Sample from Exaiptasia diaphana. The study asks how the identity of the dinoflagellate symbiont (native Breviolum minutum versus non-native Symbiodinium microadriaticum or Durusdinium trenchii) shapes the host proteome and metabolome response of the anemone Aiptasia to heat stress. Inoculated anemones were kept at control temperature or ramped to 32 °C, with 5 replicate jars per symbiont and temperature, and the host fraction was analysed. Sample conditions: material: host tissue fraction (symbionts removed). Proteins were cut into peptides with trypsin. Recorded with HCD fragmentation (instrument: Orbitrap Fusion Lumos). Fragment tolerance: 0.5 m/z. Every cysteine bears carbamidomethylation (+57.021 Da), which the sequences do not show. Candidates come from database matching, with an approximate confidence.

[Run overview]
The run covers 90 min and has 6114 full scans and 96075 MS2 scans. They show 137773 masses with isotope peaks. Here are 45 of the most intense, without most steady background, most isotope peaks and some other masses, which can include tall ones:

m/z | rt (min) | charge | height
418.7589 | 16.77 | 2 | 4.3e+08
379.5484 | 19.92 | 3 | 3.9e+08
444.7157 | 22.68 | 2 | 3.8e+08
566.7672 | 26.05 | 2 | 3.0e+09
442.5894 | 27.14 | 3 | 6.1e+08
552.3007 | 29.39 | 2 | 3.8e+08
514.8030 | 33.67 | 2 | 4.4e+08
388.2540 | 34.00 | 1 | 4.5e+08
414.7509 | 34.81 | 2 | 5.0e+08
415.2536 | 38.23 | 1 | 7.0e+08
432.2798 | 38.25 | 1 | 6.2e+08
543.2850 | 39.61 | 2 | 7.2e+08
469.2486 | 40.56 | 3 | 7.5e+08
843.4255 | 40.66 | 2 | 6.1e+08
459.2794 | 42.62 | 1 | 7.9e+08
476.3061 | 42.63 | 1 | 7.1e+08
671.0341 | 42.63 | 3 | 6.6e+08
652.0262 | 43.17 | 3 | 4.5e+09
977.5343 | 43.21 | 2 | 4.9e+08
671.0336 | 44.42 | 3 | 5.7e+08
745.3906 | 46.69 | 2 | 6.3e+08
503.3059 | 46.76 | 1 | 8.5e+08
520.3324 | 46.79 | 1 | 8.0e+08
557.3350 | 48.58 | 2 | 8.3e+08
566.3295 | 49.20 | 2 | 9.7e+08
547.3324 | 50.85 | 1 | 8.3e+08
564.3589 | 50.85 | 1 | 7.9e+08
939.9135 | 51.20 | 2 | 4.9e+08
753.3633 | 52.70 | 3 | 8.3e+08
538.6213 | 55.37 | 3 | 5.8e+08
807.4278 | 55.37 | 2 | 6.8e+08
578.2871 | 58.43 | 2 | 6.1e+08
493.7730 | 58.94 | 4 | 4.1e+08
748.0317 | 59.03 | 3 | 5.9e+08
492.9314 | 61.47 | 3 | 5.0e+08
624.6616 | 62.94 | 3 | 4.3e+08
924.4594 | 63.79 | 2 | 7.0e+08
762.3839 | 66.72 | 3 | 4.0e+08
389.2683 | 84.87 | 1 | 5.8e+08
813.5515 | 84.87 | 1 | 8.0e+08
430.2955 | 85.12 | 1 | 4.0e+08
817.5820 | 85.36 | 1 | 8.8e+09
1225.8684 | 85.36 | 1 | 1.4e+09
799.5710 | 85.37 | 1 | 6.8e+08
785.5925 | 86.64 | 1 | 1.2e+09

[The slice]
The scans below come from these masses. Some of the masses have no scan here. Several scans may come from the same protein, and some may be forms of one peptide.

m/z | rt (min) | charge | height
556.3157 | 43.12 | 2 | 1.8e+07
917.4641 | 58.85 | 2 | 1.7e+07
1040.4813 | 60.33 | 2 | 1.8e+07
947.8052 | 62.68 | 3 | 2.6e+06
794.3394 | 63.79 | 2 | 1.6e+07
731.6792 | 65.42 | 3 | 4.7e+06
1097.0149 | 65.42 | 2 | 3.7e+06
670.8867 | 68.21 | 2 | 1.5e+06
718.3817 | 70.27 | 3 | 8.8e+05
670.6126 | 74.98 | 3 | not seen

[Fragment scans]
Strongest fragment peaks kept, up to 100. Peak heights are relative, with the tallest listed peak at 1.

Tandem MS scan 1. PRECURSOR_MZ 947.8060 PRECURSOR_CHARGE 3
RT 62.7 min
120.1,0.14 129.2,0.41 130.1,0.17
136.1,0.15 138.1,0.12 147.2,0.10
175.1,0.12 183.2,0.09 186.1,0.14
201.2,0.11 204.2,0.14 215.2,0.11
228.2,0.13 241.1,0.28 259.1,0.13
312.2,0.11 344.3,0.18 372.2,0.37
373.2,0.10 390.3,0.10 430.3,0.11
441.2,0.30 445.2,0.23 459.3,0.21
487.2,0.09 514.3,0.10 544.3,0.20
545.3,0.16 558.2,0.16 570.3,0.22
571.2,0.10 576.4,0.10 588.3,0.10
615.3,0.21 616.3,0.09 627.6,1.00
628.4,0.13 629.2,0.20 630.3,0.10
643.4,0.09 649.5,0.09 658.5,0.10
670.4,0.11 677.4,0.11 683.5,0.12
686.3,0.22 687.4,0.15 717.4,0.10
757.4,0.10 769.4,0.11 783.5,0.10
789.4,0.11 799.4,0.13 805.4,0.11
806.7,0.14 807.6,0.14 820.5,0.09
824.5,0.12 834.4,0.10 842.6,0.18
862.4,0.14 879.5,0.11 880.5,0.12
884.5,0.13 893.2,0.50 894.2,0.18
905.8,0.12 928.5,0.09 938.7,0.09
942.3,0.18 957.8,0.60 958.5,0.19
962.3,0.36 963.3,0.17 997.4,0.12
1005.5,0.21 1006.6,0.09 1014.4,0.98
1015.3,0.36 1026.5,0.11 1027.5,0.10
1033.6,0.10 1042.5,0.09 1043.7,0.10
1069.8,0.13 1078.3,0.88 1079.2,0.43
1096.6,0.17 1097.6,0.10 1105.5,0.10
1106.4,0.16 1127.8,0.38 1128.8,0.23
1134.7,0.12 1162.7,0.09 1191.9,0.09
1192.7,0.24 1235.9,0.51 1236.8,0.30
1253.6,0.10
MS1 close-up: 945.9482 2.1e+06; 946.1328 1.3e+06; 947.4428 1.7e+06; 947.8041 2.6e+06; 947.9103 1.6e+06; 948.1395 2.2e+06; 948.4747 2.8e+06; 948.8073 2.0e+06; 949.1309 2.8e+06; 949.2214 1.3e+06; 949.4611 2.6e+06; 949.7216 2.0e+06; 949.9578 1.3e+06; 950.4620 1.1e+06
Possible identities:
#1 (+42.01)-SEISEVKLETAPFDARFPYTNQTR | 0.98
From: Cytochrome c oxidase subunit (A0A913Y9A2)
Peak identities: 120.1 is imm F | 136.1 is imm Y | 175.1 is y1 | 241.1 is b2-18 | 259.1 is b2 | 344.3 is a3 or b6^2 | 372.2 is b3 | 373.2 is b3 isotope | 441.2 is b4-18 | 459.3 is b4 | 588.3 is b5 | 615.3 is b11^2 | 627.6 is y10^2 | 842.6 is y14^2 | 879.5 is y7 | 893.2 is y15^2 | 928.5 is b8 | 957.8 is y16^2 | 1014.4 is y17^2 | 1026.5 is y8 | 1078.3 is y18^2 | 1127.8 is y19^2 | 1162.7 is b20^2 | 1235.9 is y21^2 | 1253.6 is y10

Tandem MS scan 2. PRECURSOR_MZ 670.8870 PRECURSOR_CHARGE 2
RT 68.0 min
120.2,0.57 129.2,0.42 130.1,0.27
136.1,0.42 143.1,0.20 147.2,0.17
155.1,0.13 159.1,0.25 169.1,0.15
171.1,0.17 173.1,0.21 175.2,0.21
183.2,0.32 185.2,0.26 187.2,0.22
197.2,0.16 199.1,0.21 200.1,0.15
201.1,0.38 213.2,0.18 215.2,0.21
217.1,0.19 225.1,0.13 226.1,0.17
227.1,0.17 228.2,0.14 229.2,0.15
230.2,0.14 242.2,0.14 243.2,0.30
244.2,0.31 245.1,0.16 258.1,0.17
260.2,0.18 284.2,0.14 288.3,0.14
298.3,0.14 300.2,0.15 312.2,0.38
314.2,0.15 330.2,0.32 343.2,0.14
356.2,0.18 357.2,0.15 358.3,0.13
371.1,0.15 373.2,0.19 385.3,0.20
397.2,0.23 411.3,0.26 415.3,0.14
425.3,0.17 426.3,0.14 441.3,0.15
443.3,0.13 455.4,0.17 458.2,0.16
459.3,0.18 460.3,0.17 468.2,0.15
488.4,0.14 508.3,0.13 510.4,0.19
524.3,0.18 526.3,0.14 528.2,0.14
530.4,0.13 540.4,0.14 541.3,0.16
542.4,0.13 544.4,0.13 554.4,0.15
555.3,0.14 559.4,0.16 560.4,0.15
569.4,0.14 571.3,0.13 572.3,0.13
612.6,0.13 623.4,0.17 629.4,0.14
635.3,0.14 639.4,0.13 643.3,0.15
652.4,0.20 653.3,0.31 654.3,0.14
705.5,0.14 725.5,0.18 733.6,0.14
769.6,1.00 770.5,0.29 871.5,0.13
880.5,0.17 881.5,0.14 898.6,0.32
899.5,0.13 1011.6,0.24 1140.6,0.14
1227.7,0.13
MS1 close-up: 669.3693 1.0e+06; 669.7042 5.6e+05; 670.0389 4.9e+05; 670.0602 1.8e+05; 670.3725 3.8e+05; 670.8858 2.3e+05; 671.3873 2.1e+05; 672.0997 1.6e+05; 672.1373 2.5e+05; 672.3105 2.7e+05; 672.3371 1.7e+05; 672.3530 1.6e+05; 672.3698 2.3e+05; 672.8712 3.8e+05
Possible identities:
#1 LSELEPLADLLK | 0.99
From: Outer dense fiber protein 2 (A0A913WQ56)
Peak identities: 129.2 is y1-18 | 147.2 is y1 | 173.1 is a2 | 183.2 is b2-18 | 201.1 is b2 | 243.2 is y2-17 | 260.2 is y2 | 312.2 is b3-18 | 330.2 is b3 | 373.2 is y3 | 385.3 is y7^2 | 415.3 is a4 | 425.3 is b4-18 | 443.3 is b4 | 488.4 is y4 | 541.3 is y5-18 | 544.4 is a5 | 554.4 is b5-18 | 559.4 is y5 | 572.3 is b5 | 769.6 is y7 | 770.5 is y7 isotope | 880.5 is y8-18 | 898.6 is y8 | 899.5 is y8 isotope | 1011.6 is y9 | 1140.6 is y10 | 1227.7 is y11

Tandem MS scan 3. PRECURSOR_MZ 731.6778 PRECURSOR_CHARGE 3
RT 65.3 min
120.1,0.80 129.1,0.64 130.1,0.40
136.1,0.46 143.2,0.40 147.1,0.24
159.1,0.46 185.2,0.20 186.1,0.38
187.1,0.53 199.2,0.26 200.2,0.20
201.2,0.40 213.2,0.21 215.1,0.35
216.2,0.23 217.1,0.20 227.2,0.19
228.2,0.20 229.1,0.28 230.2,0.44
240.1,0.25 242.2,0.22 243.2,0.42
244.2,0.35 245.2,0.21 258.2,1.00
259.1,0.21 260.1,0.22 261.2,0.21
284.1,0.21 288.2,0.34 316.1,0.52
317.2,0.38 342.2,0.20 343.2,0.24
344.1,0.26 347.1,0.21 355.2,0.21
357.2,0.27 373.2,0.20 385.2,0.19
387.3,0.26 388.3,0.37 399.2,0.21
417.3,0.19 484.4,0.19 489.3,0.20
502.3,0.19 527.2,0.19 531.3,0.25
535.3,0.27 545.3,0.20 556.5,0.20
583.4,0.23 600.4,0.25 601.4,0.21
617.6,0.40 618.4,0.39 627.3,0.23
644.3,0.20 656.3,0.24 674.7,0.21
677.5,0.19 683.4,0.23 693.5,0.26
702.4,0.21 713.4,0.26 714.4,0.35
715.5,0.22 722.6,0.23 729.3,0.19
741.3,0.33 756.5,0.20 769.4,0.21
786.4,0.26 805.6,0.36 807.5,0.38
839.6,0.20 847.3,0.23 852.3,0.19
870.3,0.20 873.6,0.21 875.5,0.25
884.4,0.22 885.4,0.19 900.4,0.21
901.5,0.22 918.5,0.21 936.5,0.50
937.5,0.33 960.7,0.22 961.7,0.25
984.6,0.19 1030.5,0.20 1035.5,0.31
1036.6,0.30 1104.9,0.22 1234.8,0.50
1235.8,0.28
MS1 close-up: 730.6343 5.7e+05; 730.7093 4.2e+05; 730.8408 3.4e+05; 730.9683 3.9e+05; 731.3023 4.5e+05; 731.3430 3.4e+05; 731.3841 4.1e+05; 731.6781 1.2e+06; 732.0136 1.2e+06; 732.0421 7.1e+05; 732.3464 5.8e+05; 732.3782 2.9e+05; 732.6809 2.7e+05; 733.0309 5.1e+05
Possible identities:
#1 AWVENWDEQVENGTFAGKI | 0.99
From: Cytochrome c oxidase subunit (A0A913Y9A2)
Peak identities: 120.1 is imm F | 159.1 is imm W | 230.2 is a2 | 240.1 is b2-18 | 242.2 is y2-18 | 258.2 is b2 | 260.1 is y2 | 317.2 is y3 | 357.2 is b3 | 388.3 is y4 | 535.3 is y5 | 600.4 is b5 | 693.5 is y7 | 769.4 is b6-17 | 786.4 is b6 | 807.5 is y8 | 884.4 is b7-17 | 901.5 is b7 | 936.5 is y9 | 937.5 is y9 isotope | 1030.5 is b8 | 1035.5 is y10

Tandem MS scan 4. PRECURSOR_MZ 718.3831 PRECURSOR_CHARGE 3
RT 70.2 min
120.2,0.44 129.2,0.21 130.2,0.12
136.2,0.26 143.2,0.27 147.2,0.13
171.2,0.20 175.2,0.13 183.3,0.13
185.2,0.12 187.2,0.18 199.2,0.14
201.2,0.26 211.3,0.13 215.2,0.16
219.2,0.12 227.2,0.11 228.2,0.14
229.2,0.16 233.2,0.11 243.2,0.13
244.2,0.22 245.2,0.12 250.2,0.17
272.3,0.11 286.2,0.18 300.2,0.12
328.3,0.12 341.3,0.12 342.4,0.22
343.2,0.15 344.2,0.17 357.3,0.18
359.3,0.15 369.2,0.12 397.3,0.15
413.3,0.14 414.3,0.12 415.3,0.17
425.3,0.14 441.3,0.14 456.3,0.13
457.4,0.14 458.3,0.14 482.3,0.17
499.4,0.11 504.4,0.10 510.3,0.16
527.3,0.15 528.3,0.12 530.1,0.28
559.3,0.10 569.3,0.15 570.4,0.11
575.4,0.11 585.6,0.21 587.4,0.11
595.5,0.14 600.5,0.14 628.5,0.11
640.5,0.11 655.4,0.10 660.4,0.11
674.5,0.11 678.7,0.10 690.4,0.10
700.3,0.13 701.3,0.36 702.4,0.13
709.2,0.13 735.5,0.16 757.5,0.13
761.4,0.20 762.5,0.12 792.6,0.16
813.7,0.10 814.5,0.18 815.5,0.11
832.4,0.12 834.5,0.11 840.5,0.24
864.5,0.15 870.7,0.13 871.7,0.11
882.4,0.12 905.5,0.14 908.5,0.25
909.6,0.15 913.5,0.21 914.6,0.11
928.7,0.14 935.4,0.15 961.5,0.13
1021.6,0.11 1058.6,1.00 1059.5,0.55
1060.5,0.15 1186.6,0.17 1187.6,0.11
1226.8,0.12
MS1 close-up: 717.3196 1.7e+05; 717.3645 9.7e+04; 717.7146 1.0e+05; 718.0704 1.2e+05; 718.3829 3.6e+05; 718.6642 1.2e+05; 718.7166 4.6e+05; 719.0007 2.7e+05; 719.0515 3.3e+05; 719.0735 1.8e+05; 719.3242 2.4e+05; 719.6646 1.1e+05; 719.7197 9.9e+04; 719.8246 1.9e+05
Possible identities:
#1 GLENILLDVQPFINSSHTR | 0.99
From: Alpha-catulin (A0A913XCM6)
Peak identities: 120.2 is imm F | 171.2 is b2 | 175.2 is y1 | 300.2 is b3 | 413.3 is y3 | 482.3 is y4-18 | 510.3 is b5-17 | 527.3 is b5 | 569.3 is y5-18 | 587.4 is y5 | 640.5 is b6 | 701.3 is y6 | 702.4 is y6 isotope | 735.5 is b7-18 | 757.5 is y13^2 | 840.5 is a8 | 870.7 is y15^2 | 961.5 is y8 | 1058.6 is y9 | 1059.5 is y9 isotope | 1186.6 is y10 | 1187.6 is y10 isotope

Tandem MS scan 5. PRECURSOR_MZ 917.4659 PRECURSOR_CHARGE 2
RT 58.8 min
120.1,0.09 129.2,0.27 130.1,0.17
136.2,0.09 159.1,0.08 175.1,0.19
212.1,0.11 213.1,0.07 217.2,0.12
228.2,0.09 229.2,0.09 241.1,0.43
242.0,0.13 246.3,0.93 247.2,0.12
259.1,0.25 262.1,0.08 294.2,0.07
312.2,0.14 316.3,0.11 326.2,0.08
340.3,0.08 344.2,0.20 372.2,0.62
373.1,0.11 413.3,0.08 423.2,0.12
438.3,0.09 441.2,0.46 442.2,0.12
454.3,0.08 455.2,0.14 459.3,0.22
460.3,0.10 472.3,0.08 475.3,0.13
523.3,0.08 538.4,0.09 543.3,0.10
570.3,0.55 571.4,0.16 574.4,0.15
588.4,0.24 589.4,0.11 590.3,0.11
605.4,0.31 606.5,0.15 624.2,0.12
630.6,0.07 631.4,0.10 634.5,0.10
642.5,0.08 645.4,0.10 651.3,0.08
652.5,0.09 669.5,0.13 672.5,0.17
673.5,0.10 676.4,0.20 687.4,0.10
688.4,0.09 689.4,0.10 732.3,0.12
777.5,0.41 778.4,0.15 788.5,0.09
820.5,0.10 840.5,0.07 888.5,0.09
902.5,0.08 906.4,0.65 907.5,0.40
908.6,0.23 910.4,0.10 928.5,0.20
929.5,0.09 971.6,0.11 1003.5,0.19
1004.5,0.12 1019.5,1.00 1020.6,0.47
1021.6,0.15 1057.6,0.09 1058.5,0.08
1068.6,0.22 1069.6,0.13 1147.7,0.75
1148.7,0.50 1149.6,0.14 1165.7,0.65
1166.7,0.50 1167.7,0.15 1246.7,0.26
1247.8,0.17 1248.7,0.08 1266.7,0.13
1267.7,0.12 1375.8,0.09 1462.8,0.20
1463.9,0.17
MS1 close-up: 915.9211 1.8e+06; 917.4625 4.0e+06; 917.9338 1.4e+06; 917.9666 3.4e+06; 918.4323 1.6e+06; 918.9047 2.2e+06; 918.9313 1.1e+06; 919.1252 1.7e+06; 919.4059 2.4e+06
Compared with scan 1, this peptide measures about 1007.48 Da lighter. Shared peaks include scan 1's b2, b3, b4, b8 and y1. Moved by the same mass, divided by the ion's charge: scan 1's y10 to 246.3 (y2 here), y18^2 to 574.4 (y10^2 here).
Possible identities:
#1 (+42.01)-SEISEVKLETAPFDAR | 0.99
From: Cytochrome c oxidase subunit (A0A913Y9A2)
Peak identities: 120.1 is imm F | 130.1 is b1 | 175.1 is y1 | 228.2 is y2-18 | 241.1 is b2-18 | 246.3 is y2 | 259.1 is b2 | 344.2 is a3 or y3-17 | 372.2 is b3 | 373.1 is b3 isotope | 441.2 is b4-18 | 442.2 is b4-18 isotope | 459.3 is b4 | 570.3 is b5-18 | 571.4 is b5-18 isotope | 574.4 is y10^2 | 588.4 is b5 or y5-17 | 605.4 is y5 | 606.5 is y5 isotope | 676.4 is y6 | 687.4 is b6 | 777.5 is y7 | 778.4 is y7 isotope | 788.5 is y14^2 | 888.5 is y8-18 | 906.4 is y8 | 907.5 is y8 isotope | 928.5 is b8 | 929.5 is b8 isotope | 1019.5 is y9 | 1020.6 is y9 isotope | 1057.6 is b9 | 1147.7 is y10 | 1148.7 is y10 isotope | 1246.7 is y11 | 1247.8 is y11 isotope | 1375.8 is y12 | 1462.8 is y13 | 1463.9 is y13 isotope

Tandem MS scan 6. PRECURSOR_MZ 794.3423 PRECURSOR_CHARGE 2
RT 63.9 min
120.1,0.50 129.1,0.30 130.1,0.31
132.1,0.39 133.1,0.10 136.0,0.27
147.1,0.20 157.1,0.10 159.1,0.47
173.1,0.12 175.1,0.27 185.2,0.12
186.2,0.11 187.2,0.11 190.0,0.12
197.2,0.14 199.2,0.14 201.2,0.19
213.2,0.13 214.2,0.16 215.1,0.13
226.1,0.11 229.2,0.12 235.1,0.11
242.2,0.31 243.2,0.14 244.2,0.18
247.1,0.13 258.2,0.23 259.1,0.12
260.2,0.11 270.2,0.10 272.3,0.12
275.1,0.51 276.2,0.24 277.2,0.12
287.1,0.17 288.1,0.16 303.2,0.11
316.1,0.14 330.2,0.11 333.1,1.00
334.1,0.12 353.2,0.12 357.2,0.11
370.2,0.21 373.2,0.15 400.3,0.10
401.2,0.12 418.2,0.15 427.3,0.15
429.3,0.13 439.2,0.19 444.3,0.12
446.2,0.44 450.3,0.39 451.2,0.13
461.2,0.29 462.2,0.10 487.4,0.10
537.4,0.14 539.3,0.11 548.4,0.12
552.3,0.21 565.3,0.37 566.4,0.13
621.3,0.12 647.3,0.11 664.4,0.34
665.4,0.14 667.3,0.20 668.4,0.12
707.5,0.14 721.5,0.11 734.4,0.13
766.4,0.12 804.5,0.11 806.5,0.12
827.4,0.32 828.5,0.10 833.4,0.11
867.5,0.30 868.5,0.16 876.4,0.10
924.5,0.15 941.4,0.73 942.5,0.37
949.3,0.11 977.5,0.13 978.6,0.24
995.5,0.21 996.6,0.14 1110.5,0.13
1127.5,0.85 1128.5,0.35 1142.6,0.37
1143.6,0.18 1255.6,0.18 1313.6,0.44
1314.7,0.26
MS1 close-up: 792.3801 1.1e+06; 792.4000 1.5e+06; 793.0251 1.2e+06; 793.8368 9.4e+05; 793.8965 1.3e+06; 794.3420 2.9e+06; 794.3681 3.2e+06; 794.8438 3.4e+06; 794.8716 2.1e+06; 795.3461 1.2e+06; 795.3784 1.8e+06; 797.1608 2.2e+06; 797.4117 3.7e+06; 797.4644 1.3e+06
Possible identities:
#1 NCWWNYVDFQR | 0.99
From: Cytochrome c oxidase subunit (A0A913Y9A2)
Peak identities: 120.1 is imm F | 136.0 is imm Y | 157.1 is y1-18 | 159.1 is imm W | 175.1 is y1 | 247.1 is a2 | 258.2 is b2-17 | 275.1 is b2 | 303.2 is y2 | 333.1 is y5^2 | 450.3 is y3 | 451.2 is y3 isotope | 461.2 is b3 | 462.2 is b3 isotope | 565.3 is y4 | 566.4 is y4 isotope | 647.3 is b4 | 664.4 is y5 | 665.4 is y5 isotope | 827.4 is y6 | 828.5 is y6 isotope | 924.5 is y7-17 or b6 | 941.4 is y7 | 942.5 is y7 isotope | 1127.5 is y8 | 1128.5 is y8 isotope | 1313.6 is y9 | 1314.7 is y9 isotope

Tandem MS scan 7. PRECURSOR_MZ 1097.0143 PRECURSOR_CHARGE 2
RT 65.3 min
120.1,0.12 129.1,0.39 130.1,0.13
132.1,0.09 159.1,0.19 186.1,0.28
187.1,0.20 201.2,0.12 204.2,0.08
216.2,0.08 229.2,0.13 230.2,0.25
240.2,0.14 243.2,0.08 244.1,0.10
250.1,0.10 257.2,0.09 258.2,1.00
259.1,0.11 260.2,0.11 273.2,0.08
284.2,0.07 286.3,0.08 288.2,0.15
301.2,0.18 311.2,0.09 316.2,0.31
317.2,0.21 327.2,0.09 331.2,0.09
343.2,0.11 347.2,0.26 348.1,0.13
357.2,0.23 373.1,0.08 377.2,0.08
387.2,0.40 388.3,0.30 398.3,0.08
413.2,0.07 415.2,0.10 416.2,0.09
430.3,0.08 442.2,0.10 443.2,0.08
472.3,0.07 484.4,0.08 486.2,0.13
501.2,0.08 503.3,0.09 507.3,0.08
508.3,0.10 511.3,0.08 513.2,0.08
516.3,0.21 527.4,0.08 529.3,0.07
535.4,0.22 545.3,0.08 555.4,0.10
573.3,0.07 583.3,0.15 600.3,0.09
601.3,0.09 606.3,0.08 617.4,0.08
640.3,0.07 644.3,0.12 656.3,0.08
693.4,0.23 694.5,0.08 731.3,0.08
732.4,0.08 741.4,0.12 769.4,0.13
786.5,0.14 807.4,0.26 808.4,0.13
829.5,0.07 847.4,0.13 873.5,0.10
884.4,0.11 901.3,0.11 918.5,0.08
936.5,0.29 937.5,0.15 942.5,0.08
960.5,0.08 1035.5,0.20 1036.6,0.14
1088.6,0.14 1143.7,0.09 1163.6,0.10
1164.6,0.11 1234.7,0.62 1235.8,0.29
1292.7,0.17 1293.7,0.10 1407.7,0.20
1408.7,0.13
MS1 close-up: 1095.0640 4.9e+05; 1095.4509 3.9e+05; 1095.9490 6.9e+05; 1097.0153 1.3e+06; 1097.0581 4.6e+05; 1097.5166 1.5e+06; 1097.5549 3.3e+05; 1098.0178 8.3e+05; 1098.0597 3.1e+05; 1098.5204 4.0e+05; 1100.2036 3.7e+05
The same neutral mass as scan 3, in a different charge state and at about the same time. Recurring here: scan 3's y2, y3, y4, y5, y7, y8, y9 and y10.
Possible identities:
#1 AWVENWDEQVENGTFAGKI | 0.99
From: Cytochrome c oxidase subunit (A0A913Y9A2)
Peak identities: 120.1 is imm F | 132.1 is y1 | 159.1 is imm W | 230.2 is a2 | 240.2 is b2-18 | 258.2 is b2 | 260.2 is y2 | 317.2 is y3 | 357.2 is b3 | 388.3 is y4 | 486.2 is b4 | 535.4 is y5 | 573.3 is y11-18^2 | 583.3 is b5-17 | 600.3 is b5 | 693.4 is y7 | 694.5 is y7 isotope | 769.4 is b6-17 | 786.5 is b6 | 807.4 is y8 | 808.4 is y8 isotope | 873.5 is a7 | 884.4 is b7-17 | 901.3 is b7 | 918.5 is y9-18 | 936.5 is y9 | 937.5 is y9 isotope | 1035.5 is y10 | 1036.6 is y10 isotope | 1163.6 is y11 | 1292.7 is y12 | 1293.7 is y12 isotope | 1407.7 is y13 | 1408.7 is y13 isotope

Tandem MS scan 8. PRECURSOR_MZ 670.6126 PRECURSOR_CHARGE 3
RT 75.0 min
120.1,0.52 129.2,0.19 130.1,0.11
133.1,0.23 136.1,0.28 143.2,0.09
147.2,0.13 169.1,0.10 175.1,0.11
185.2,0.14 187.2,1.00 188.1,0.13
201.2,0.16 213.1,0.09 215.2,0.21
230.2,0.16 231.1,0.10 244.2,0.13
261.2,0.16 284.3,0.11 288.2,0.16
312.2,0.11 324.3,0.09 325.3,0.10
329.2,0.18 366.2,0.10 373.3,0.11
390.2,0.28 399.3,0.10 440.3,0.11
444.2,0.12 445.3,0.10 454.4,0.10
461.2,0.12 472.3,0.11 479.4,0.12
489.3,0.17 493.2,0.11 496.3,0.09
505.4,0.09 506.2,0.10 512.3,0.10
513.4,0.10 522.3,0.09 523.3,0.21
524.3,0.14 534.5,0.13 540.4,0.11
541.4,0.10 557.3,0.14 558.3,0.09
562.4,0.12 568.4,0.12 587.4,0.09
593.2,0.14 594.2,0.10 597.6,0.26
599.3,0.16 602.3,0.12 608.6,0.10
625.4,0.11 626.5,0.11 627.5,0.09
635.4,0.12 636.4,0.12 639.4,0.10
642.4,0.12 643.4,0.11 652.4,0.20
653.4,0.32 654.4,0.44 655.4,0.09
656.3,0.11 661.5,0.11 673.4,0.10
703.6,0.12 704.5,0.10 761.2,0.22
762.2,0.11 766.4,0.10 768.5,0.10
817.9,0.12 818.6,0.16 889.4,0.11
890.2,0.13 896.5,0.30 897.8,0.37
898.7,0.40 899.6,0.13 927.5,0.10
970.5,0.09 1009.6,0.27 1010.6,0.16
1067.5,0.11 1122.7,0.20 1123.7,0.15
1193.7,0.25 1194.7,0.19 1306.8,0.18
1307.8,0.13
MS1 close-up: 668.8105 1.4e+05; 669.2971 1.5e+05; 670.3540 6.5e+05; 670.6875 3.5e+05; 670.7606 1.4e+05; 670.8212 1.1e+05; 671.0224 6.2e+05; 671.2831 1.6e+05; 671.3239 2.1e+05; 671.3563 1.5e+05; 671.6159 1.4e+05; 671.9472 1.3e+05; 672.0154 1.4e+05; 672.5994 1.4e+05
Possible identities:
#1 ENEDVAVEMQEACEEAR as its M+1 isotope | 0.25
#2 something unlisted | 0.75
From: Alpha-catulin (A0A913XCM6), if the peptide is right
Peak identities: 175.1 is y1 | 187.2 is b3^2 | 244.2 is b2 | 373.3 is b3 | 562.4 is y9^2 | 673.4 is b12^2 | 817.9 is b14^2

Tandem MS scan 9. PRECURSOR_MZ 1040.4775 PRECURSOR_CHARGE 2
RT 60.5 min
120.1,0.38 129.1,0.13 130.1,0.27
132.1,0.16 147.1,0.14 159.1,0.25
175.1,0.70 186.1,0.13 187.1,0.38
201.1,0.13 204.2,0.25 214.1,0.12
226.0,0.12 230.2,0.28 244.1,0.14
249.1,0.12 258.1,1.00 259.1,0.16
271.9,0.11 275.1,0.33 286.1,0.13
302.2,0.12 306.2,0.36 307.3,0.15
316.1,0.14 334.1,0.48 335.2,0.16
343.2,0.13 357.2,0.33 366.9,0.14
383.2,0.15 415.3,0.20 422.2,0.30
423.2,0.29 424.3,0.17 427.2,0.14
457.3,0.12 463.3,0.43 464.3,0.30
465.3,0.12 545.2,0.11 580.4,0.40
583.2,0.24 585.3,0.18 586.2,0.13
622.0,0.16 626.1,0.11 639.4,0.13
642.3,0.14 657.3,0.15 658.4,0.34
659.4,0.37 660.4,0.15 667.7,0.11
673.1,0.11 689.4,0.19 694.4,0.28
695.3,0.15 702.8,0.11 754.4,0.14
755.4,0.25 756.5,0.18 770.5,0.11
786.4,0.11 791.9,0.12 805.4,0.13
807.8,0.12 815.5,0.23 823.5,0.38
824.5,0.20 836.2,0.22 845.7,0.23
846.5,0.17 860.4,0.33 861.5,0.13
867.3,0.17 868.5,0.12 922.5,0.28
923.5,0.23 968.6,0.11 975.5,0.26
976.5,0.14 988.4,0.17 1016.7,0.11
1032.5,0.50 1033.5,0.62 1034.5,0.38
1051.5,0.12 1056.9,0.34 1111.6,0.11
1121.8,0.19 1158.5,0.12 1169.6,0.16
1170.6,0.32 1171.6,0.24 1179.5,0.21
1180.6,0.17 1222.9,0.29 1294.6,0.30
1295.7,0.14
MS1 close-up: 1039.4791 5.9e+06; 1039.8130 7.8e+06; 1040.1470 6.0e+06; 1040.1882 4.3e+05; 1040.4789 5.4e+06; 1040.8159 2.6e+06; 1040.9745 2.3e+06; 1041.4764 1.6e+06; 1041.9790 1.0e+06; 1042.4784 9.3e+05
Compared with scan 3, this peptide measures about 113.07 Da lighter. Recurring here: scan 3's b2, b3 and b6. Shifted by that mass: scan 3's y2 to 147.1 (y1 here), y3 to 204.2 (y2 here), y4 to 275.1 (y3 here), y5 to 422.2 (y4 here), y7 to 580.4 (y6 here).
Possible identities:
#1 AWVENWDEQVENGTFAGK | 0.99
From: Cytochrome c oxidase subunit (A0A913Y9A2)
Peak identities: 120.1 is imm F | 129.1 is y1-18 | 130.1 is y1-17 | 147.1 is y1 | 159.1 is imm W | 186.1 is y2-18 | 187.1 is y2-17 | 204.2 is y2 | 258.1 is b2 | 275.1 is y3 | 357.2 is b3 | 422.2 is y4 | 580.4 is y6 | 583.2 is b5-17 | 694.4 is y7 | 695.3 is y7 isotope | 786.4 is b6 | 805.4 is y8-18 | 823.5 is y8 | 824.5 is y8 isotope | 922.5 is y9 | 1033.5 is y10-17 | 1034.5 is y10-17 isotope | 1158.5 is b9 | 1179.5 is y11 | 1180.6 is y11 isotope | 1294.6 is y12 | 1295.7 is y12 isotope

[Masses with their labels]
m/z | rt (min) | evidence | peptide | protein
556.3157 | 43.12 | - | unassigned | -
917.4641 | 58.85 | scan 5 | (+42.01)-SEISEVKLETAPFDAR | Cytochrome c oxidase subunit (A0A913Y9A2)
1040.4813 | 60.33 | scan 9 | AWVENWDEQVENGTFAGK | Cytochrome c oxidase subunit (A0A913Y9A2)
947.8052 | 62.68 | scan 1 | (+42.01)-SEISEVKLETAPFDARFPYTNQTR | Cytochrome c oxidase subunit (A0A913Y9A2)
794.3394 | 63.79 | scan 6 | NCWWNYVDFQR | Cytochrome c oxidase subunit (A0A913Y9A2)
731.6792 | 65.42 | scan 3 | AWVENWDEQVENGTFAGKI | Cytochrome c oxidase subunit (A0A913Y9A2)
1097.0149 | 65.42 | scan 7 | AWVENWDEQVENGTFAGKI | Cytochrome c oxidase subunit (A0A913Y9A2)
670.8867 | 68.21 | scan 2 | LSELEPLADLLK | Outer dense fiber protein 2 (A0A913WQ56)
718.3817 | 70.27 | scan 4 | GLENILLDVQPFINSSHTR | Alpha-catulin (A0A913XCM6)
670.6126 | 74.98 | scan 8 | ENEDVAVEMQEACEEAR as its M+1 isotope (only a guess) | Alpha-catulin (A0A913XCM6), if the peptide is right

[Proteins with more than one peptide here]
- Scans 1, 3, 5, 6, 7 and 9: 5 peptides of Cytochrome c oxidase subunit (A0A913Y9A2). These scans cover residues 2-36 and 62-80 of its 80 residues.